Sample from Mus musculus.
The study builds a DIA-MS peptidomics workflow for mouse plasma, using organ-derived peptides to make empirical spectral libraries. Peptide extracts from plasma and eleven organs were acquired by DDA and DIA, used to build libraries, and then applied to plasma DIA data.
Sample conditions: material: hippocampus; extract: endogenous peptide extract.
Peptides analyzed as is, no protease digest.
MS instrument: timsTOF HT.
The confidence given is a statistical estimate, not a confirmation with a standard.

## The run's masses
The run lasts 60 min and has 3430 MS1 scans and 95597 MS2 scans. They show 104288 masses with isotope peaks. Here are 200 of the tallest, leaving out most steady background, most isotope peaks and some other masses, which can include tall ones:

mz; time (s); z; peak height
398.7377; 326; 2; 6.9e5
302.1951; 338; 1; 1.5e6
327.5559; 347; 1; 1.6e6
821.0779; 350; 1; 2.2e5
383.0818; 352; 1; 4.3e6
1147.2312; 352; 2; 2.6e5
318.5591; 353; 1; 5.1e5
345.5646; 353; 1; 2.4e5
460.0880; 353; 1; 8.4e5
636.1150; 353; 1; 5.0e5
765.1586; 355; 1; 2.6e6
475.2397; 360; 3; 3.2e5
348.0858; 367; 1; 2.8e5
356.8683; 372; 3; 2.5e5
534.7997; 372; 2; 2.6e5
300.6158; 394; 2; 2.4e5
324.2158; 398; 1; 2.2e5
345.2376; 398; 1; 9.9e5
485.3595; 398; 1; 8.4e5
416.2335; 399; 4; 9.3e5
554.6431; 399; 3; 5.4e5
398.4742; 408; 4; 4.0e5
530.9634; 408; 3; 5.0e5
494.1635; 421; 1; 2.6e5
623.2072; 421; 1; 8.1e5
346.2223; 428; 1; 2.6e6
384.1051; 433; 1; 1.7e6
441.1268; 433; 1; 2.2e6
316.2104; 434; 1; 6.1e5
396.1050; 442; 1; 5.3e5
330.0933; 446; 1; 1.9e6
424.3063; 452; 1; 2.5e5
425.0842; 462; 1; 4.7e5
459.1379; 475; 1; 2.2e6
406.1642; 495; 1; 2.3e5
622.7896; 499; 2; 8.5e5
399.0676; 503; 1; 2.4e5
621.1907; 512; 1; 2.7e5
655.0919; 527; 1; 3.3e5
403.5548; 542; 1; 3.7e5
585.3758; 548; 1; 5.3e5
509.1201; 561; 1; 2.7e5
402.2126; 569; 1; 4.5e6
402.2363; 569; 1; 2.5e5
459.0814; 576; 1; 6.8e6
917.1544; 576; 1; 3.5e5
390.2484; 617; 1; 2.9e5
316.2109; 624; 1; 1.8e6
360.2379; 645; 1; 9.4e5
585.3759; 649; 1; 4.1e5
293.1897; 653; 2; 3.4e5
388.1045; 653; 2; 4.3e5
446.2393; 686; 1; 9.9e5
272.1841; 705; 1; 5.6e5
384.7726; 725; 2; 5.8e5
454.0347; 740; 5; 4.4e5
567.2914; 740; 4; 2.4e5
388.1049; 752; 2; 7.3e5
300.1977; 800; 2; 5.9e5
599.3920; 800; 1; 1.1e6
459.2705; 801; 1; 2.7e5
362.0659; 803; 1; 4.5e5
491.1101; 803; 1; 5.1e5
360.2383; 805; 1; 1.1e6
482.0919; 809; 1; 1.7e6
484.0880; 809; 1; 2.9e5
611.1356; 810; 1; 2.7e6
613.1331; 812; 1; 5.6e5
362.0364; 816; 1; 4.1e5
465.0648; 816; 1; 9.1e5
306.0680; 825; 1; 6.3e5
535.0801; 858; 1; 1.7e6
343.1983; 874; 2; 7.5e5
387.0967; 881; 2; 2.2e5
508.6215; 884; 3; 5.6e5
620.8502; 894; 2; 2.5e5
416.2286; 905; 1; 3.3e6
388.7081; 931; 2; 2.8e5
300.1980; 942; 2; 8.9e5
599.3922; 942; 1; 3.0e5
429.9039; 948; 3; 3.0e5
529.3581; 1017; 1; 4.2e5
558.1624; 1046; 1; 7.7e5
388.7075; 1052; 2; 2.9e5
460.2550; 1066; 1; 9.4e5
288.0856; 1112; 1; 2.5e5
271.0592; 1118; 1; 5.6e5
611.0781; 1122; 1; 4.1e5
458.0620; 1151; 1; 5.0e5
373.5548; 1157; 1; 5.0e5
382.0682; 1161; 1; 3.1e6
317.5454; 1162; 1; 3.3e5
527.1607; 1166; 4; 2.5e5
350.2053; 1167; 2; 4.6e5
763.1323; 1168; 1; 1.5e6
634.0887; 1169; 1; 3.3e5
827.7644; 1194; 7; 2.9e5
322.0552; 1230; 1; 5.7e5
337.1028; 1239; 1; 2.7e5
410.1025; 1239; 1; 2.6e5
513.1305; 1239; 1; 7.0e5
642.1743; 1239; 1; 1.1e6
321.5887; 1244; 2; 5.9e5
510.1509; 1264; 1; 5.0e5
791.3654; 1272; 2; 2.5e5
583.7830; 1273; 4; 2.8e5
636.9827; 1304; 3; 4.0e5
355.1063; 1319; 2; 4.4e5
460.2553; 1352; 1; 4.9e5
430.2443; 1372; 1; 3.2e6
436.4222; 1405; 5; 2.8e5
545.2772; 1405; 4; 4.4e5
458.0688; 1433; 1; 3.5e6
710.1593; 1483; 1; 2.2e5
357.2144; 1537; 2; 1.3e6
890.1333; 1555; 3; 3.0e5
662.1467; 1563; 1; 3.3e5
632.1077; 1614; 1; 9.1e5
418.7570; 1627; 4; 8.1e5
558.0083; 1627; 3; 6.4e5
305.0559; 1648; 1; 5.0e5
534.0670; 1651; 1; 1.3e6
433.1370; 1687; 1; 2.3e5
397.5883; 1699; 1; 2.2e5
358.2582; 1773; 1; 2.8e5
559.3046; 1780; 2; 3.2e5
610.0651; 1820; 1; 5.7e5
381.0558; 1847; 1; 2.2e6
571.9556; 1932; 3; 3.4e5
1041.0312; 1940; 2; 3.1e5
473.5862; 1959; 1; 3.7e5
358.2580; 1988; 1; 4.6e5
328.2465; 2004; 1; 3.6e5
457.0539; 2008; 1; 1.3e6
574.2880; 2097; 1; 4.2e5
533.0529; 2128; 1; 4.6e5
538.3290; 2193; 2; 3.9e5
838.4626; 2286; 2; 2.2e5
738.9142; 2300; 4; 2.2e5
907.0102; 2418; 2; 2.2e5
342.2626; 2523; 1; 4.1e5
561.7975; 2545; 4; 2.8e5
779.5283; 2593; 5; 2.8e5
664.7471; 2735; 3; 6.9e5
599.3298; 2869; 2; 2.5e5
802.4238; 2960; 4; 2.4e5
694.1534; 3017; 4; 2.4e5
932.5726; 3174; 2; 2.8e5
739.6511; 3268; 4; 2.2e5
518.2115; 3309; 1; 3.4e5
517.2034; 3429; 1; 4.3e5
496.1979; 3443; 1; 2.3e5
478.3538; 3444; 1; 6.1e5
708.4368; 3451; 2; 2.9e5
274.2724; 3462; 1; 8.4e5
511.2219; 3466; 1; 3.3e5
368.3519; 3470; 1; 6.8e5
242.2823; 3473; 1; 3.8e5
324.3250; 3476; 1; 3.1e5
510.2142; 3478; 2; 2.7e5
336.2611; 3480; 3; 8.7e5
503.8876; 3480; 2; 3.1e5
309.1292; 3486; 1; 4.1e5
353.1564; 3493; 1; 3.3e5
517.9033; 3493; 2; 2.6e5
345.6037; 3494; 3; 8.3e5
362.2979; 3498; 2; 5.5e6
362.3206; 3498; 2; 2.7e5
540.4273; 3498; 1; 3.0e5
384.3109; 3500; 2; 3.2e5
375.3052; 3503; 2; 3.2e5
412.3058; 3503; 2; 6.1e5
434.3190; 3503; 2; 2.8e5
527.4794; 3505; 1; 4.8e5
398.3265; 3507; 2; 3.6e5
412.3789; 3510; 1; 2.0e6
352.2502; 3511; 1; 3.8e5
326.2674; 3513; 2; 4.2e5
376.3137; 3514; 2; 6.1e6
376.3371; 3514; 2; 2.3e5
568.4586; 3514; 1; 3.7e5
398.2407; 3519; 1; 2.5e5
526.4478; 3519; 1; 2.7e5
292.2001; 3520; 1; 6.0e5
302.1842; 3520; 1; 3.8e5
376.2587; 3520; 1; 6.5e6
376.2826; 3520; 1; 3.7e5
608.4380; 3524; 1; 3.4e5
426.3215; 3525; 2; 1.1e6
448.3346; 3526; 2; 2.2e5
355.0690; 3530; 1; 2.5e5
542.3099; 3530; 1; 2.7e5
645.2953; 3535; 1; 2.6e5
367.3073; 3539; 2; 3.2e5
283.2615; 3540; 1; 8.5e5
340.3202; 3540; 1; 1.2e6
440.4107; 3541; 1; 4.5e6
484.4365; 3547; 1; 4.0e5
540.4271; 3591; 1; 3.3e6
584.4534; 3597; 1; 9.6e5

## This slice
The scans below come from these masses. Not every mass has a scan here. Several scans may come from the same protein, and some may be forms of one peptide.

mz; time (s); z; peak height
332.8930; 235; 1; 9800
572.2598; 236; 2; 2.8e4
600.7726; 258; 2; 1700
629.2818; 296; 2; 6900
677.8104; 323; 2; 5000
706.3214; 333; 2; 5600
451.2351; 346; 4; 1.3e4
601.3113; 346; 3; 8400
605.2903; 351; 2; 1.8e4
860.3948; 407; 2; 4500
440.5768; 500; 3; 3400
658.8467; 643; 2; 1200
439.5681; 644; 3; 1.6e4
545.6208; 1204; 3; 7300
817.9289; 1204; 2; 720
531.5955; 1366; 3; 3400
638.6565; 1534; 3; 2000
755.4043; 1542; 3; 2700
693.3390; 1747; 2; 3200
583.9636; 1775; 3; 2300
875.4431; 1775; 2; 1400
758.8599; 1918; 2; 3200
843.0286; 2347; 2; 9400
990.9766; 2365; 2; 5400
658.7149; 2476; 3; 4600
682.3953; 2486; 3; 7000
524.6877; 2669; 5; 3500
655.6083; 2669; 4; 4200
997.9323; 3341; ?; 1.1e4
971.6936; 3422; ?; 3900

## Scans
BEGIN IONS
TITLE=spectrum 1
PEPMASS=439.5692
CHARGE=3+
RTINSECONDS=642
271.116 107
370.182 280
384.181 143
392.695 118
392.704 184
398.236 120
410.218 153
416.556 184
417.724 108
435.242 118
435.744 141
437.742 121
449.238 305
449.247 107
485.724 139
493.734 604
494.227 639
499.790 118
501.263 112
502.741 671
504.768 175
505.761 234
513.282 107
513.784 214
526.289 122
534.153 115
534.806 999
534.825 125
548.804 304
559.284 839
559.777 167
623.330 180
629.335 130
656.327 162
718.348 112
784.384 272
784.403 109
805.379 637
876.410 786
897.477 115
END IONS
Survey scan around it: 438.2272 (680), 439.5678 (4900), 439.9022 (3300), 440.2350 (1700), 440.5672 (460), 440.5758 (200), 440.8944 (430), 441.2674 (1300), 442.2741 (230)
Top candidate: AKIQASFRGHMA 99%
From: Neurogranin (Nrgn, P60761)
Peak labels:
- 718.348: y6
- 805.379: y7
- 876.410: y8
- 502.741: y9^2
- 559.284: y10^2
- 623.330: y11^2
- 548.804: b10^2
- 493.734: y9-H2O^2
- 494.227: y9-NH3^2

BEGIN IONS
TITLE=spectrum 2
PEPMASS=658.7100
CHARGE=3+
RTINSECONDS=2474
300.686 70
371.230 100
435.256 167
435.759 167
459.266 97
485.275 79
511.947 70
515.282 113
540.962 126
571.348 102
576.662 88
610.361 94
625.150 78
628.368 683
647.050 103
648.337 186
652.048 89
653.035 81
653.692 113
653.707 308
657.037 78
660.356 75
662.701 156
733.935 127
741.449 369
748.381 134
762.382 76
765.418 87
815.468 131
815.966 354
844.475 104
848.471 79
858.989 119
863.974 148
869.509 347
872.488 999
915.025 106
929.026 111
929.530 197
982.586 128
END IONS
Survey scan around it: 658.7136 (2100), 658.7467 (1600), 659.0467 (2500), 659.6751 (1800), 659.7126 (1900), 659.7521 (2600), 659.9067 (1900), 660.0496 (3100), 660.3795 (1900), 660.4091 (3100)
Top candidate: AVKDTILQLNLKEYNLV 99%
From: Guanine nucleotide-binding protein subunit alpha-11 (Gna11, P21278) (or a close relative)
Peak labels:
- 765.418: y6
- 515.282: b5
- 628.368: b6
- 741.449: b7
- 371.230: b7^2
- 869.509: b8
- 435.256: b8^2
- 982.586: b9
- 733.935: b13^2
- 815.468: b14^2
- 872.488: b15^2
- 929.026: b16^2
- 748.381: y6-NH3
- 610.361: b6-H2O
- 863.974: b15-NH3^2
- 653.035: prec-NH3^3
- 485.275: int(NLKE)
- 435.759: b8^2 iso1
- 929.530: b16^2 iso1

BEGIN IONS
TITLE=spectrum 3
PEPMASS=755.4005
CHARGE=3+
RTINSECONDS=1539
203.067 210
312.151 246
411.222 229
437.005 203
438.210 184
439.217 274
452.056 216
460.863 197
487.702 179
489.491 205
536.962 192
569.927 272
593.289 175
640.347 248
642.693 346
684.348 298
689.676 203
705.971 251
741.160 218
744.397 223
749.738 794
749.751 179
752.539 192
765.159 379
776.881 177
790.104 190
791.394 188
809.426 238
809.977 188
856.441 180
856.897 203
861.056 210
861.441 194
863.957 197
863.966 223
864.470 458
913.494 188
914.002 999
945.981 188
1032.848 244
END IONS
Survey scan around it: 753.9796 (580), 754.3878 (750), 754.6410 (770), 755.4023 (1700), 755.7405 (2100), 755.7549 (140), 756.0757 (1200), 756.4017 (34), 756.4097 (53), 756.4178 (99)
Top candidate: [Gln->pyro-Glu]-QVEVVTQDERKALHTTASLR 40%; else something unlisted 60%
From: OX-2 membrane glycoprotein (Cd200, O54901), if the peptide is right
Peak labels:
- 863.966: y15^2
- 913.494: y16^2
- 439.217: b4
- 312.151: a3
- 411.222: a4
- 749.738: prec-NH3^3
- 864.470: y15^2 iso1

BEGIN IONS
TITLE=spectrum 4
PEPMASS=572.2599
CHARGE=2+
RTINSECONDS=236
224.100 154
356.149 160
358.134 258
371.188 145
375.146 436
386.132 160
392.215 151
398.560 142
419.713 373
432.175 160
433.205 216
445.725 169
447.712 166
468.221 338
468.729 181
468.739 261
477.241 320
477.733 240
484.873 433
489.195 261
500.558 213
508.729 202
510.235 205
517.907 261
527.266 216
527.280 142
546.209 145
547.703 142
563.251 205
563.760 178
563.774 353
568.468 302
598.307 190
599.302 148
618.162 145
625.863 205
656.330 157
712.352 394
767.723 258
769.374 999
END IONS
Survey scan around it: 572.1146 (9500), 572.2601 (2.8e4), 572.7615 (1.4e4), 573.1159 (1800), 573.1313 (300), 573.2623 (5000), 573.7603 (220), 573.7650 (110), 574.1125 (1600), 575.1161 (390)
Top candidate: AGGARGGAGGGPSGD 90%
From: Neurogranin (Nrgn, P60761)
Peak labels:
- 375.146: y4
- 432.175: y5
- 489.195: y6
- 546.209: y7
- 527.266: b7
- 598.307: b8
- 712.352: b10
- 769.374: b11
- 510.235: b7-NH3
- 468.221: b13-H2O^2
- 563.251: prec-H2O^2

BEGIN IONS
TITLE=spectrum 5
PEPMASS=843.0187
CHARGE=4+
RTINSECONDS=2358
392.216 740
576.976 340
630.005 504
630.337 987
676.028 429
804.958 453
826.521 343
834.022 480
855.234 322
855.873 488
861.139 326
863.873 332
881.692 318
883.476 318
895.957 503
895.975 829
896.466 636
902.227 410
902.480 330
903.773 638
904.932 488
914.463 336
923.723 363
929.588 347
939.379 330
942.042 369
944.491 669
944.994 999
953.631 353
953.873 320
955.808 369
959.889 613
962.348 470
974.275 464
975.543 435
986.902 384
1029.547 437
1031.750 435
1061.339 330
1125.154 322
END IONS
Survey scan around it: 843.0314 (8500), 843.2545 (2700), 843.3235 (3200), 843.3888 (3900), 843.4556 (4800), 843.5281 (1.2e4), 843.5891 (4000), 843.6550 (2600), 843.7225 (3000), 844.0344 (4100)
Top candidate: no reliable match

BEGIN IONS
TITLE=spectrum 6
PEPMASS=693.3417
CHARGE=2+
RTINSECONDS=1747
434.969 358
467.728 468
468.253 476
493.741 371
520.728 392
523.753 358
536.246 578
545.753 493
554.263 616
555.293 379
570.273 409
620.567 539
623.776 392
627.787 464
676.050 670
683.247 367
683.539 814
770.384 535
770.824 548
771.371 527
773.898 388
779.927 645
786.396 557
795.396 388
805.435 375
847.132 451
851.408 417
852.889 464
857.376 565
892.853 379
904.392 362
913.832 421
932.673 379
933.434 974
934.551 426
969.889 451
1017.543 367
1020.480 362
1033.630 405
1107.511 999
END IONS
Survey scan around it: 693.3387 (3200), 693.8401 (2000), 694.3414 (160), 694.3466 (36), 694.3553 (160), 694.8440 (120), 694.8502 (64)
Top candidate: RDPVSSQYSSFL 99%
From: Protein AF1q (Mllt11, P97783)
Peak labels:
- 468.253: b4
- 555.293: b5
- 770.384: b7
- 933.434: b8
- 1020.480: b9
- 1107.511: b10
- 554.263: b10^2
- 627.787: b11^2
- 545.753: b10-NH3^2

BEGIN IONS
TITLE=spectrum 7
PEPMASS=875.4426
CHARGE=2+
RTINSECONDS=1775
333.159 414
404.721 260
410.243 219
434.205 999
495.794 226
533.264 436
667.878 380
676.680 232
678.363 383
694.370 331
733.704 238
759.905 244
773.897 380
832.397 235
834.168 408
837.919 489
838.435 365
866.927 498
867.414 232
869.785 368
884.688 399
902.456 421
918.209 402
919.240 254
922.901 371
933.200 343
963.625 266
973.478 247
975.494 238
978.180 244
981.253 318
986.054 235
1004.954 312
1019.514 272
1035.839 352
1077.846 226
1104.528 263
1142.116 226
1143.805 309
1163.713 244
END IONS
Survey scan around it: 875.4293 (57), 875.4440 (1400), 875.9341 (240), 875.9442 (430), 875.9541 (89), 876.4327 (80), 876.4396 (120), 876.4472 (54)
Top candidate: TNFAVLMAHREIYQG 99%
From: Adhesion G protein-coupled receptor L1 (Adgrl1, Q80TR1)
Peak labels:
- 902.456: y7
- 973.478: y8
- 1104.528: y9
- 694.370: y12^2
- 434.205: b4
- 533.264: b5
- 773.897: b13^2
- 837.919: b14^2
- 866.927: prec-NH3^2
- 333.159: int(NFA)

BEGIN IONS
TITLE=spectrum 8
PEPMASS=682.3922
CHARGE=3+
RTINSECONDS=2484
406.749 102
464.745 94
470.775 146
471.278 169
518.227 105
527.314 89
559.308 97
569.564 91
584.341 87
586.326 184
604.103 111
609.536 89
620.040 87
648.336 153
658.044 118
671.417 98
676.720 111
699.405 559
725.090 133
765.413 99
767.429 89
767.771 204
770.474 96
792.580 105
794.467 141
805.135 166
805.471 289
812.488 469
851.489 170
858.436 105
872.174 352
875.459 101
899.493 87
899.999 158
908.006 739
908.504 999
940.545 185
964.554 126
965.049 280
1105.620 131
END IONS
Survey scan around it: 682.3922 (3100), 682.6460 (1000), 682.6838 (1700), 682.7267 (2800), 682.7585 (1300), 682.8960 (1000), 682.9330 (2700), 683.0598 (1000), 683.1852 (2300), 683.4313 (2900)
Against scan 2, this peptide measures about 71.05 Da heavier. Shared peaks include scan 2's y6. Shifted by that mass, divided by the ion's charge: scan 2's b5 to 586.326 (b6 here), b6 to 699.405 (b7 here), b7 to 812.488 (b8 here), b7^2 to 406.749 (b8^2 here), b8 to 940.545 (b9 here).
Top candidate: AAVKDTILQLNLKEYNLV 99%
From: Guanine nucleotide-binding protein subunit alpha-11 (Gna11, P21278) (or a close relative)
Peak labels:
- 765.413: y6
- 1105.620: y9
- 586.326: b6
- 699.405: b7
- 812.488: b8
- 406.749: b8^2
- 940.545: b9
- 470.775: b9^2
- 527.314: b10^2
- 584.341: b11^2
- 908.006: b16^2
- 964.554: b17^2
- 794.467: b8-H2O
- 899.493: b16-NH3^2
- 676.720: prec-NH3^3
- 471.278: b9^2 iso1
- 899.999: b16-NH3^2 iso1
- 908.504: b16^2 iso1
- 965.049: b17^2 iso1

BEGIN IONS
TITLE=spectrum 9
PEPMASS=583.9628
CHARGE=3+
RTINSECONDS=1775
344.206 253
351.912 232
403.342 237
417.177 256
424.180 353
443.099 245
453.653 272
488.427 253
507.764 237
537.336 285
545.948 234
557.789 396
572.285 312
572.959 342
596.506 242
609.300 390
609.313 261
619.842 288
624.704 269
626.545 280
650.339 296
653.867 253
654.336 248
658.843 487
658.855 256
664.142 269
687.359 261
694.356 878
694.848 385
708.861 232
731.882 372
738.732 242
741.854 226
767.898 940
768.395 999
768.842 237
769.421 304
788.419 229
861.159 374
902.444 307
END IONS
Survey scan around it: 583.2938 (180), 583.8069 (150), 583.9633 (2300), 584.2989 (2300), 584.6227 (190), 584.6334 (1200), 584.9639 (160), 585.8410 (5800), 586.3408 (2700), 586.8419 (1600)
Top candidate: TNFAVLMAHREIYQG 90%
From: Adhesion G protein-coupled receptor L1 (Adgrl1, Q80TR1)
Peak labels:
- 902.444: y7
- 609.313: y10^2
- 658.843: y11^2
- 694.356: y12^2
- 767.898: y13^2
- 650.339: y11-NH3^2
- 417.177: b4-NH3
- 768.395: y13^2 iso1

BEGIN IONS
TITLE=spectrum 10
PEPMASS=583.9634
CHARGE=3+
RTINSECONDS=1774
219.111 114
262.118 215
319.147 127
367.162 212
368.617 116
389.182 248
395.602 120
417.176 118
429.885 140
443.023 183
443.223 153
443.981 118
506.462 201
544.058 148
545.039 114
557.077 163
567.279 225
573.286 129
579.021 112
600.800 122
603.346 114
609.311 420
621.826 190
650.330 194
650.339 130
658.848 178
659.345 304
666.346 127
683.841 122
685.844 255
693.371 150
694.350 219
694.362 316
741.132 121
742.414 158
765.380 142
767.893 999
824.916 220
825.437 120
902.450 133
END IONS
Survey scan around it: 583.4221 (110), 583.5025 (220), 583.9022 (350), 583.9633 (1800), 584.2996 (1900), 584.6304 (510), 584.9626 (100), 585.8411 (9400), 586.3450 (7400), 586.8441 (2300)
The same precursor as scan 9 and at about the same time. Shared peaks include scan 9's y7, y10^2, y11^2, y12^2 and y13^2.
Top candidate: TNFAVLMAHREIYQG 99%
From: Adhesion G protein-coupled receptor L1 (Adgrl1, Q80TR1)
Peak labels:
- 367.162: y3
- 765.380: y6
- 902.450: y7
- 609.311: y10^2
- 658.848: y11^2
- 694.362: y12^2
- 767.893: y13^2
- 824.916: y14^2
- 600.800: y10-NH3^2
- 650.330: y11-NH3^2
- 685.844: y12-NH3^2
- 417.176: b4-NH3
- 683.841: b12-NH3^2
- 219.111: int(FA)
- 262.118: int(NF)

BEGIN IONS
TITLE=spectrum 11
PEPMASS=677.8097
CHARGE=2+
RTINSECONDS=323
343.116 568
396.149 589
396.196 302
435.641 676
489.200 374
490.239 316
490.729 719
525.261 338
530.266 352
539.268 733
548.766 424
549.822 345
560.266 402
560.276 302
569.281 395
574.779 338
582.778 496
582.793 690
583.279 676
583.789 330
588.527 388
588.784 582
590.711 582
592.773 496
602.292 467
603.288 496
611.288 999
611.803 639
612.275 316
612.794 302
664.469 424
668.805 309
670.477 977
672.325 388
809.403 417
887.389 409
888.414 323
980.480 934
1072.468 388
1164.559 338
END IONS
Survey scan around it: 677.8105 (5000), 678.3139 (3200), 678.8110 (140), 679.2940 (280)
Relative to scan 4, this peptide measures about 211.10 Da heavier. Recurring here: scan 4's y6. Shifted by that mass: scan 4's b8 to 809.403 (b11 here), b11 to 980.480 (b14 here).
Top candidate: PGGAGGARGGAGGGPSGD 90%
From: Neurogranin (Nrgn, P60761)
Peak labels:
- 489.200: y6
- 887.389: y11
- 1072.468: y14
- 809.403: b11
- 980.480: b14
- 490.729: b14^2
- 539.268: b15^2
- 1164.559: b16
- 582.778: b16^2
- 611.288: b17^2
- 396.196: b11-H2O^2
- 530.266: b15-H2O^2
- 602.292: b17-H2O^2
- 668.805: prec-H2O^2
- 583.279: b16^2 iso1

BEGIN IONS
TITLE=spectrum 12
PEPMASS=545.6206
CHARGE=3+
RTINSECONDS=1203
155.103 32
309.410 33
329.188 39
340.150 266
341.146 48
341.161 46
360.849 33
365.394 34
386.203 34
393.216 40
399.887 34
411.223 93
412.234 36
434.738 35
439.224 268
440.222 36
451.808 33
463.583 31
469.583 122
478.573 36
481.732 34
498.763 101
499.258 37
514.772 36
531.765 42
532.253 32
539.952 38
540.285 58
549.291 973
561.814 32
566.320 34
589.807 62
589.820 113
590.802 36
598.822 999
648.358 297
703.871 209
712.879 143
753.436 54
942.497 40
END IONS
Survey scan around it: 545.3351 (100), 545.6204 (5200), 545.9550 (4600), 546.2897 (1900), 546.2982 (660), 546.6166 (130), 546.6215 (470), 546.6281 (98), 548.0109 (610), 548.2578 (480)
Top candidate: [Gln->pyro-Glu]-QVEVVTQDERKALH 99%
From: OX-2 membrane glycoprotein (Cd200, O54901)
Peak labels:
- 753.436: y6
- 434.738: y7^2
- 498.763: y8^2
- 549.291: y9^2
- 598.822: y10^2
- 648.358: y11^2
- 712.879: y12^2
- 340.150: b3
- 439.224: b4
- 540.285: y9-H2O^2
- 589.820: y10-H2O^2
- 703.871: y12-H2O^2
- 411.223: a4
- 539.952: prec-NH3^3

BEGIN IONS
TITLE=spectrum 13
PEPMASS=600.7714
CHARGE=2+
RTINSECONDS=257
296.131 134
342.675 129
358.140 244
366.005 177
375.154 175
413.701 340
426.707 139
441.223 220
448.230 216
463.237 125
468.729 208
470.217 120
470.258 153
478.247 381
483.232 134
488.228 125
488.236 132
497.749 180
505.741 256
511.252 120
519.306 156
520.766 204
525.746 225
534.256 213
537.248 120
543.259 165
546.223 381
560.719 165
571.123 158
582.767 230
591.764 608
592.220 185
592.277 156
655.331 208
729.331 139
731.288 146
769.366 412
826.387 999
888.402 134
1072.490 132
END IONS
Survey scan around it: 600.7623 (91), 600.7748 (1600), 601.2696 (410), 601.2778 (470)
Against scan 4, this peptide measures about 57.02 Da heavier. Shared peaks include scan 4's y4 and y7. Moved by the same mass: that scan's b8 to 655.331 (b9 here), b10 to 769.366 (b11 here), b11 to 826.387 (b12 here).
Top candidate: GAGGARGGAGGGPSGD 90%
From: Neurogranin (Nrgn, P60761)
Peak labels:
- 375.154: y4
- 546.223: y7
- 731.288: y10
- 1072.490: y14
- 470.258: b6
- 655.331: b9
- 769.366: b11
- 826.387: b12
- 413.701: b12^2
- 505.741: b14^2
- 534.256: b15^2
- 296.131: b5-H2O
- 525.746: b15-NH3^2
- 591.764: prec-H2O^2

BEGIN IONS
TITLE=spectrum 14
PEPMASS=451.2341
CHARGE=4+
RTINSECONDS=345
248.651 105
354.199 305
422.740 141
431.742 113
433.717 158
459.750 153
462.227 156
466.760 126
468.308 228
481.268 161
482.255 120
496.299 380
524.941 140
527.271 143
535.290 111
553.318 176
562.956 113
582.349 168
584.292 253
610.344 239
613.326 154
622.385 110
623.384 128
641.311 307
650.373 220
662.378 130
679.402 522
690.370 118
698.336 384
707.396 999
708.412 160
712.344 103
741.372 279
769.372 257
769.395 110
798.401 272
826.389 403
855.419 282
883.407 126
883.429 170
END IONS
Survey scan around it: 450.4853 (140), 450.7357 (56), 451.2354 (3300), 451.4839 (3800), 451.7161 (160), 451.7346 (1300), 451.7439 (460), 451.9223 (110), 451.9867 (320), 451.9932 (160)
Top candidate: RKGPGPGGPGGAGGARGGAGGGP 90%
From: Neurogranin (Nrgn, P60761)
Peak labels:
- 496.299: b5
- 248.651: b5^2
- 650.373: b7
- 707.396: b8
- 354.199: b8^2
- 459.750: b11^2
- 482.255: b18^3
- 524.941: b20^3
- 562.956: b22^3
- 690.370: b8-NH3
- 679.402: a8

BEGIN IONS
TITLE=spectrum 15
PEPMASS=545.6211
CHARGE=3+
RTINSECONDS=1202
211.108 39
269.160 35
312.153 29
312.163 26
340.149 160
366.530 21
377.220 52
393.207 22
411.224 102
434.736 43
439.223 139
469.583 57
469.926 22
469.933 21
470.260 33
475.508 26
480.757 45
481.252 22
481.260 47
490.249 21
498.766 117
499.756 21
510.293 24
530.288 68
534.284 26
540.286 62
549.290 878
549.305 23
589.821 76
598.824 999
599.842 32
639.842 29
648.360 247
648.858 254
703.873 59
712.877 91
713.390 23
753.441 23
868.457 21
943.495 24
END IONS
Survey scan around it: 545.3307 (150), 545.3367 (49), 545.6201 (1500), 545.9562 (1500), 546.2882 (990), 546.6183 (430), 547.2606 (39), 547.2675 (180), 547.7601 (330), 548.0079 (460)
Same precursor as scan 12 and at about the same time. The peaks in common include scan 12's b4, y6, y7^2, y8^2, y9^2, y10^2, y11^2 and y12^2.
Top candidate: [Gln->pyro-Glu]-QVEVVTQDERKALH 99%
From: OX-2 membrane glycoprotein (Cd200, O54901)
Peak labels:
- 269.160: y2
- 753.441: y6
- 377.220: y6^2
- 868.457: y7
- 434.736: y7^2
- 498.766: y8^2
- 549.290: y9^2
- 598.824: y10^2
- 648.360: y11^2
- 712.877: y12^2
- 211.108: b2
- 340.149: b3
- 439.223: b4
- 490.249: y8-NH3^2
- 540.286: y9-H2O^2
- 589.821: y10-H2O^2
- 639.842: y11-NH3^2
- 703.873: y12-H2O^2
- 312.153: a3
- 411.224: a4
- 648.858: y11^2 iso1

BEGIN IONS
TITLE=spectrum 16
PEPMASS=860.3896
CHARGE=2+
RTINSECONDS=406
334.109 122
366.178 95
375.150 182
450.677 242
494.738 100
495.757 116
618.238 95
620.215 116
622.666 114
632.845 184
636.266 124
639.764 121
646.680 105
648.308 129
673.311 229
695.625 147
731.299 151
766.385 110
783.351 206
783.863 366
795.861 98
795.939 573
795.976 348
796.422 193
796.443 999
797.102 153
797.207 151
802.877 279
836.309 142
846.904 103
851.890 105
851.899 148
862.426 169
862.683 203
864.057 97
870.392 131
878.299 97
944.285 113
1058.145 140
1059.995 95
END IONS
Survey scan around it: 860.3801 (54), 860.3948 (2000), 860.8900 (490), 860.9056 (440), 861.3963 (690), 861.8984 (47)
Compared with scan 13, the neutral mass is about 519.24 Da heavier. Recurring here: scan 13's y4 and y10. Shifted by that mass, divided by the ion's charge: scan 13's b12^2 to 673.311 (b19^2 here).
Top candidate: PGPGGPGGAGGARGGAGGGPSGD 60%; else something unlisted 40%
From: Neurogranin (Nrgn, P60761), if the peptide is right
Peak labels:
- 375.150: y4
- 731.299: y10
- 783.351: y21^2
- 366.178: b5
- 648.308: b9
- 673.311: b19^2
- 802.877: y22-H2O^2
- 851.890: prec-NH3^2

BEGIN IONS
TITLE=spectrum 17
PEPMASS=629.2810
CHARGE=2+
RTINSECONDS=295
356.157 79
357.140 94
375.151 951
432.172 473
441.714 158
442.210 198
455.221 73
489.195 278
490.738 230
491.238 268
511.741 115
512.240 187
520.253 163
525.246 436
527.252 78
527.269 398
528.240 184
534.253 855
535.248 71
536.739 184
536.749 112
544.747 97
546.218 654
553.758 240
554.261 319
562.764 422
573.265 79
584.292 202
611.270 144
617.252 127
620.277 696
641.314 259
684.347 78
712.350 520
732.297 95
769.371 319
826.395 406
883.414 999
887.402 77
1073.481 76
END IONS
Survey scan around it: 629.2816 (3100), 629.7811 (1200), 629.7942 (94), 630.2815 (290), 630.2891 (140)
Against scan 13, the neutral mass is about 57.02 Da heavier. Recurring here: that scan's y4 and y7. Moved by the same mass, divided by the ion's charge: that scan's b6 to 527.269 (b7 here), b9 to 712.350 (b10 here), b11 to 826.395 (b12 here), b12 to 883.414 (b13 here), b12^2 to 442.210 (b13^2 here).
Top candidate: GGAGGARGGAGGGPSGD 99%
From: Neurogranin (Nrgn, P60761)
Peak labels:
- 375.151: y4
- 432.172: y5
- 489.195: y6
- 546.218: y7
- 617.252: y8
- 887.402: y11
- 536.739: y14^2
- 527.269: b7
- 584.292: b8
- 641.314: b9
- 712.350: b10
- 769.371: b11
- 826.395: b12
- 883.414: b13
- 442.210: b13^2
- 490.738: b14^2
- 534.253: b15^2
- 562.764: b16^2
- 357.140: y4-H2O
- 525.246: b15-H2O^2
- 553.758: b16-H2O^2
- 620.277: prec-H2O^2
- 491.238: b14^2 iso1
- 554.261: b16-H2O^2 iso1

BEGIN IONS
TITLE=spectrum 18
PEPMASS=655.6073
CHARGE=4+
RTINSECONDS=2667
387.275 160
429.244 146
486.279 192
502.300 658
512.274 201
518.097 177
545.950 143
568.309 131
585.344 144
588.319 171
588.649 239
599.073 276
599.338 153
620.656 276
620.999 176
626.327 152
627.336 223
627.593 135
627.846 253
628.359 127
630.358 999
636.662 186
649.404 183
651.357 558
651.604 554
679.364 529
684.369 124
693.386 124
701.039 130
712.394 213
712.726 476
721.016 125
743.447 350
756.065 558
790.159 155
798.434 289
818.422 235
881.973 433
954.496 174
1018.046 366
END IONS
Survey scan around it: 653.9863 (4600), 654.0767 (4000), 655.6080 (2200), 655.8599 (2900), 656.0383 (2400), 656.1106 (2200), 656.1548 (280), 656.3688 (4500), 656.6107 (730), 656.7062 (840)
Top candidate: [Acetyl]-ALKMVKGSIDRMFDKNLQDLVR 90%
From: AP-3 complex subunit delta-1 (Ap3d1, O54774)
Peak labels:
- 387.275: y3
- 502.300: y4
- 630.358: y5
- 743.447: y6
- 512.274: y12^3
- 1018.046: y17^2
- 798.434: y20^3
- 599.073: y20^4
- 486.279: b4
- 585.344: b5
- 881.973: b15^2
- 588.319: b15^3
- 626.327: b16^3
- 651.357: prec-NH3^4
- 588.649: b15^3 iso1
- 651.604: prec-NH3^4 iso1

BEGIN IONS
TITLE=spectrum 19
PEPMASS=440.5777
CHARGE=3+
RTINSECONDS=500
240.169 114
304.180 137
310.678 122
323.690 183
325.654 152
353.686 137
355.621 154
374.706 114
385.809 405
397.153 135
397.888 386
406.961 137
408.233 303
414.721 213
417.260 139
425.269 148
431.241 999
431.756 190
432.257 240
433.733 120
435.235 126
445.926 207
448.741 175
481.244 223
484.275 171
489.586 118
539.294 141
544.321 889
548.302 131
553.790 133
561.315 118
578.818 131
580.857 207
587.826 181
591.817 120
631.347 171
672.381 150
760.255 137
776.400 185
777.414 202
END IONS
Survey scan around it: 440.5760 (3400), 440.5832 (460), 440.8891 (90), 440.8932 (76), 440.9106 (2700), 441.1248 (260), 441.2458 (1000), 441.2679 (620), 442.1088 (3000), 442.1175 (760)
Top candidate: [Gln->pyro-Glu]-QLAKHSGALQRQ 99%
From: Cadherin-2 (Cdh2, P15116)
Peak labels:
- 431.241: y3
- 544.321: y4
- 672.381: y6
- 448.741: y8^2
- 548.302: y10^2
- 561.315: b5
- 776.400: b8
- 539.294: y10-H2O^2
- 578.818: b11-NH3^2

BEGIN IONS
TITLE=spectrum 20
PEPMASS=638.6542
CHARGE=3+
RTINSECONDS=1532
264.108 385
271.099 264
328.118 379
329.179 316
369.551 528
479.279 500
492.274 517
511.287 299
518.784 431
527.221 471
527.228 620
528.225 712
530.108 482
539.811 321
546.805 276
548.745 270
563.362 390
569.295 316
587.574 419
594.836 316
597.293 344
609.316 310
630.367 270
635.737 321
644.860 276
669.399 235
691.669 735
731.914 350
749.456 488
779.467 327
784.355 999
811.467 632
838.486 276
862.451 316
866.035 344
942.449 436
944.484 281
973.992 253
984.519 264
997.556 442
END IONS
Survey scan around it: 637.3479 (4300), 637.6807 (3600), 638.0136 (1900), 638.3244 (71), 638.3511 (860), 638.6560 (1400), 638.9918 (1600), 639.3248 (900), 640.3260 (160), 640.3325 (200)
Top candidate: ALHKLQEYFSVAAGAGDH 90%
From: Inosine triphosphate pyrophosphatase (Itpa, Q9D892)
Peak labels:
- 271.099: y2
- 527.221: y6
- 784.355: y9
- 563.362: b5
- 492.274: b8^2
- 609.316: b10^2

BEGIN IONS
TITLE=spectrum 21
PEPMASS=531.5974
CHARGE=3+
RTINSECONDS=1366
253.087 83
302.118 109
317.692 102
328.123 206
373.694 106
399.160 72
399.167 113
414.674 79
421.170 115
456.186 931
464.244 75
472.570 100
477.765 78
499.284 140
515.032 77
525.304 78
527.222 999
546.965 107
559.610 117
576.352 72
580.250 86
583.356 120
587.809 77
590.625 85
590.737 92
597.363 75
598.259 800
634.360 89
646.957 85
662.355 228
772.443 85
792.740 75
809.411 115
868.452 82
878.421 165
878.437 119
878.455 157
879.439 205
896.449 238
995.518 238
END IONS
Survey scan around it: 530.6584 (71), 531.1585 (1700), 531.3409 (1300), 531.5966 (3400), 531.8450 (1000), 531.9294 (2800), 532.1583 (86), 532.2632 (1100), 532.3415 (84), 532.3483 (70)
Top candidate: KLQEYFSVAAGAGDH 99%
From: Inosine triphosphate pyrophosphatase (Itpa, Q9D892)
Peak labels:
- 328.123: y3
- 399.160: y4
- 456.186: y5
- 527.222: y6
- 598.259: y7
- 499.284: b4
- 662.355: b5
- 809.411: b6
- 896.449: b7
- 995.518: b8
- 580.250: y7-H2O
- 878.437: b7-H2O
- 879.439: b7-NH3
- 868.452: a7
- 421.170: int(QEY)

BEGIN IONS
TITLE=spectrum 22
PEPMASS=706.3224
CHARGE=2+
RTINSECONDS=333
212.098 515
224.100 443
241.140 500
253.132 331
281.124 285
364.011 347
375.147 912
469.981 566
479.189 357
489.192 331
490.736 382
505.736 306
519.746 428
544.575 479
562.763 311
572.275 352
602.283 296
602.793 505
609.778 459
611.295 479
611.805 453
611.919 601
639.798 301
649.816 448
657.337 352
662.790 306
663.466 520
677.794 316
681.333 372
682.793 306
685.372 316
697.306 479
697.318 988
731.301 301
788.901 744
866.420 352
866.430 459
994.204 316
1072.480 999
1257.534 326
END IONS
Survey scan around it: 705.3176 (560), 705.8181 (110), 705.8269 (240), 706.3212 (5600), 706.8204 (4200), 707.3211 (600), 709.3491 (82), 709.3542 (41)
Compared with scan 11, the neutral mass is about 57.03 Da heavier. The peaks in common include scan 11's y6 and y14. Shifted by that mass, divided by the ion's charge: scan 11's b11 to 866.420 (b12 here), b16^2 to 611.295 (b17^2 here), b17^2 to 639.798 (b18^2 here).
Top candidate: GPGGAGGARGGAGGGPSGD 99%
From: Neurogranin (Nrgn, P60761)
Peak labels:
- 375.147: y4
- 489.192: y6
- 731.301: y10
- 1072.480: y14
- 1257.534: y17
- 681.333: b9
- 866.420: b12
- 490.736: b14^2
- 611.295: b17^2
- 639.798: b18^2
- 602.283: b17-H2O^2
- 697.318: prec-H2O^2

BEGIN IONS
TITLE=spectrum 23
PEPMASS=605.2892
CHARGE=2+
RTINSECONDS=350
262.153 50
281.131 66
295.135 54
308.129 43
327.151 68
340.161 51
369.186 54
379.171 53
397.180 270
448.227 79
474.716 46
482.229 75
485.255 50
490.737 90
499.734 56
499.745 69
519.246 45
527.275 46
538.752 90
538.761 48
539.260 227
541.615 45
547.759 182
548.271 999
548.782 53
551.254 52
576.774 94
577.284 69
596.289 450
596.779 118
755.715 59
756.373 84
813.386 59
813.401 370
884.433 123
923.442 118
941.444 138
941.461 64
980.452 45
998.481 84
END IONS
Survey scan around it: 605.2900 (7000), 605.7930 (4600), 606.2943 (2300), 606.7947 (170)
Top candidate: GGPGGAGGARGGAGGGP 99%
From: Neurogranin (Nrgn, P60761)
Peak labels:
- 756.373: y10
- 813.401: y11
- 884.433: y12
- 941.461: y13
- 998.481: y14
- 499.745: y14^2
- 548.271: y15^2
- 576.774: y16^2
- 397.180: b6
- 923.442: b13
- 980.452: b14
- 490.737: b14^2
- 519.246: b15^2
- 547.759: b16^2
- 379.171: b6-H2O
- 482.229: b14-NH3^2
- 538.752: b16-H2O^2
- 369.186: a6
- 596.289: prec-H2O^2
- 596.779: prec-NH3^2
- 340.161: int(PGGAG)

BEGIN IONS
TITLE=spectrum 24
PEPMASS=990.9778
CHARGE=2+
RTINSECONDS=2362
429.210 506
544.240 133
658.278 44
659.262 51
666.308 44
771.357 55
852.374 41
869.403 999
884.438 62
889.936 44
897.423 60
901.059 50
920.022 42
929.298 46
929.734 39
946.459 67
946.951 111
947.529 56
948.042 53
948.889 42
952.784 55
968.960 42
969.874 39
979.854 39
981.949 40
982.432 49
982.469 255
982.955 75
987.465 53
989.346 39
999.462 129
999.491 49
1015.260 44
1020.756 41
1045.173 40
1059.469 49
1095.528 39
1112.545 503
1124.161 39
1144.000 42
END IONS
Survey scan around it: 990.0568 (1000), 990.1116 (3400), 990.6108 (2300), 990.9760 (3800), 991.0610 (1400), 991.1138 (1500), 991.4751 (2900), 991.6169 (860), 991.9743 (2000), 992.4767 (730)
Top candidate: SKPDDDILDIPLDDPGANA 99%
From: Neurogranin (Nrgn, P60761)
Peak labels:
- 429.210: y5
- 544.240: y6
- 659.262: y7
- 869.403: y9
- 982.469: y10
- 658.278: b6
- 771.357: b7
- 884.438: b8
- 999.462: b9
- 1112.545: b10
- 946.459: b18^2
- 852.374: y9-NH3
- 982.432: b9-NH3
- 1095.528: b10-NH3
- 981.949: prec-H2O^2

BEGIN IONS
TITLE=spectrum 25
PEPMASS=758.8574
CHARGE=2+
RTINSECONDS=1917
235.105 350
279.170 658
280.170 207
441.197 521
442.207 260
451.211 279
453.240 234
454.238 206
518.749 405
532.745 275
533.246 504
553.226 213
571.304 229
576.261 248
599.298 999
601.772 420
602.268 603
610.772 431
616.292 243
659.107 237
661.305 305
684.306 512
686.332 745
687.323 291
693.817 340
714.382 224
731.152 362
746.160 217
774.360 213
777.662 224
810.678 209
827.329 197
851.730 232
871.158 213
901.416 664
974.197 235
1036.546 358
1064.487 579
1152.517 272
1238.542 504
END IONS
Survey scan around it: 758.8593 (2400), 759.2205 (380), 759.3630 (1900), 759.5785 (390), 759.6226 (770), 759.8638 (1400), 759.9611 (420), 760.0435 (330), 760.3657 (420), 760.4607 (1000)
Against scan 6, this peptide measures about 131.03 Da heavier. Moved by the same mass: scan 6's b4 to 599.298 (b5 here), b5 to 686.332 (b6 here), b7 to 901.416 (b8 here), b8 to 1064.487 (b9 here), b10 to 1238.542 (b11 here).
Top candidate: MRDPVSSQYSSFL 99%
From: Protein AF1q (Mllt11, P97783)
Peak labels:
- 279.170: y2
- 453.240: y4
- 616.292: y5
- 599.298: b5
- 686.332: b6
- 901.416: b8
- 451.211: b8^2
- 1064.487: b9
- 532.745: b9^2
- 576.261: b10^2
- 1238.542: b11
- 442.207: b8-H2O^2
- 610.772: b11-H2O^2
- 684.306: b12-H2O^2
- 571.304: a5

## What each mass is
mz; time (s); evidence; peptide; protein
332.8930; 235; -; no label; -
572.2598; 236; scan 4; AGGARGGAGGGPSGD; Nrgn
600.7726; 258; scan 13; GAGGARGGAGGGPSGD; Nrgn
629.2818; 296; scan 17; GGAGGARGGAGGGPSGD; Nrgn
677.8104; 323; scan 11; PGGAGGARGGAGGGPSGD; Nrgn
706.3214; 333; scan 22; GPGGAGGARGGAGGGPSGD; Nrgn
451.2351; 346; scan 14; RKGPGPGGPGGAGGARGGAGGGP; Nrgn
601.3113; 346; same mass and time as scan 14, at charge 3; RKGPGPGGPGGAGGARGGAGGGP; Nrgn
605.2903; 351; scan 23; GGPGGAGGARGGAGGGP; Nrgn
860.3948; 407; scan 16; PGPGGPGGAGGARGGAGGGPSGD (uncertain); Nrgn, if the peptide is right
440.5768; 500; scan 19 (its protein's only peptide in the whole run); [Gln->pyro-Glu]-QLAKHSGALQRQ; Cdh2 (rests on one peptide)
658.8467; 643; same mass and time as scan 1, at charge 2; AKIQASFRGHMA; Nrgn
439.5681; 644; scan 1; AKIQASFRGHMA; Nrgn
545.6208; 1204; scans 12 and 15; [Gln->pyro-Glu]-QVEVVTQDERKALH; Cd200
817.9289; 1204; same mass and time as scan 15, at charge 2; [Gln->pyro-Glu]-QVEVVTQDERKALH; Cd200
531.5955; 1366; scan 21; KLQEYFSVAAGAGDH; Itpa
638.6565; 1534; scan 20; ALHKLQEYFSVAAGAGDH; Itpa
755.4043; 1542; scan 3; [Gln->pyro-Glu]-QVEVVTQDERKALHTTASLR (only a guess); Cd200, if the peptide is right
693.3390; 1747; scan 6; RDPVSSQYSSFL; Mllt11
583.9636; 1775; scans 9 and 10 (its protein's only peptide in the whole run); TNFAVLMAHREIYQG; Adgrl1 (rests on one peptide)
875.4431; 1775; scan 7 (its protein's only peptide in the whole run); TNFAVLMAHREIYQG; Adgrl1 (rests on one peptide)
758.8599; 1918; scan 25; MRDPVSSQYSSFL; Mllt11
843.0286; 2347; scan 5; no label; -
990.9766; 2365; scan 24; SKPDDDILDIPLDDPGANA; Nrgn
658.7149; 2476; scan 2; AVKDTILQLNLKEYNLV; Gna11 (or a close relative)
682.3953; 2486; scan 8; AAVKDTILQLNLKEYNLV; Gna11 (or a close relative)
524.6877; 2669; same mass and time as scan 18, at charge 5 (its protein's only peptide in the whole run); [Acetyl]-ALKMVKGSIDRMFDKNLQDLVR; Ap3d1 (rests on one peptide)
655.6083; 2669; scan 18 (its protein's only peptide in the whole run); [Acetyl]-ALKMVKGSIDRMFDKNLQDLVR; Ap3d1 (rests on one peptide)
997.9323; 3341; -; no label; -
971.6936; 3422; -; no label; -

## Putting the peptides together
- Scans 1, 4, 11, 13, 14, 17, 22, 23 and 24: 9 peptides of Neurogranin (Nrgn, P60761). These scans cover residues 10-28, 31-42 and 53-78 of its 78 residues. Scan 16 may belong here too.
- Scans 2 and 8: 2 peptides of Guanine nucleotide-binding protein subunit alpha-11 (Gna11, P21278). These scans cover residues 342-359 of its 359 residues. Each could also come from a close relative.
- Scans 6 and 25: 2 peptides of Protein AF1q (Mllt11, P97783). These scans cover residues 1-13 of its 90 residues.
- Scans 20 and 21: 2 peptides of Inosine triphosphate pyrophosphatase (Itpa, Q9D892). These scans cover residues 181-198 of its 198 residues.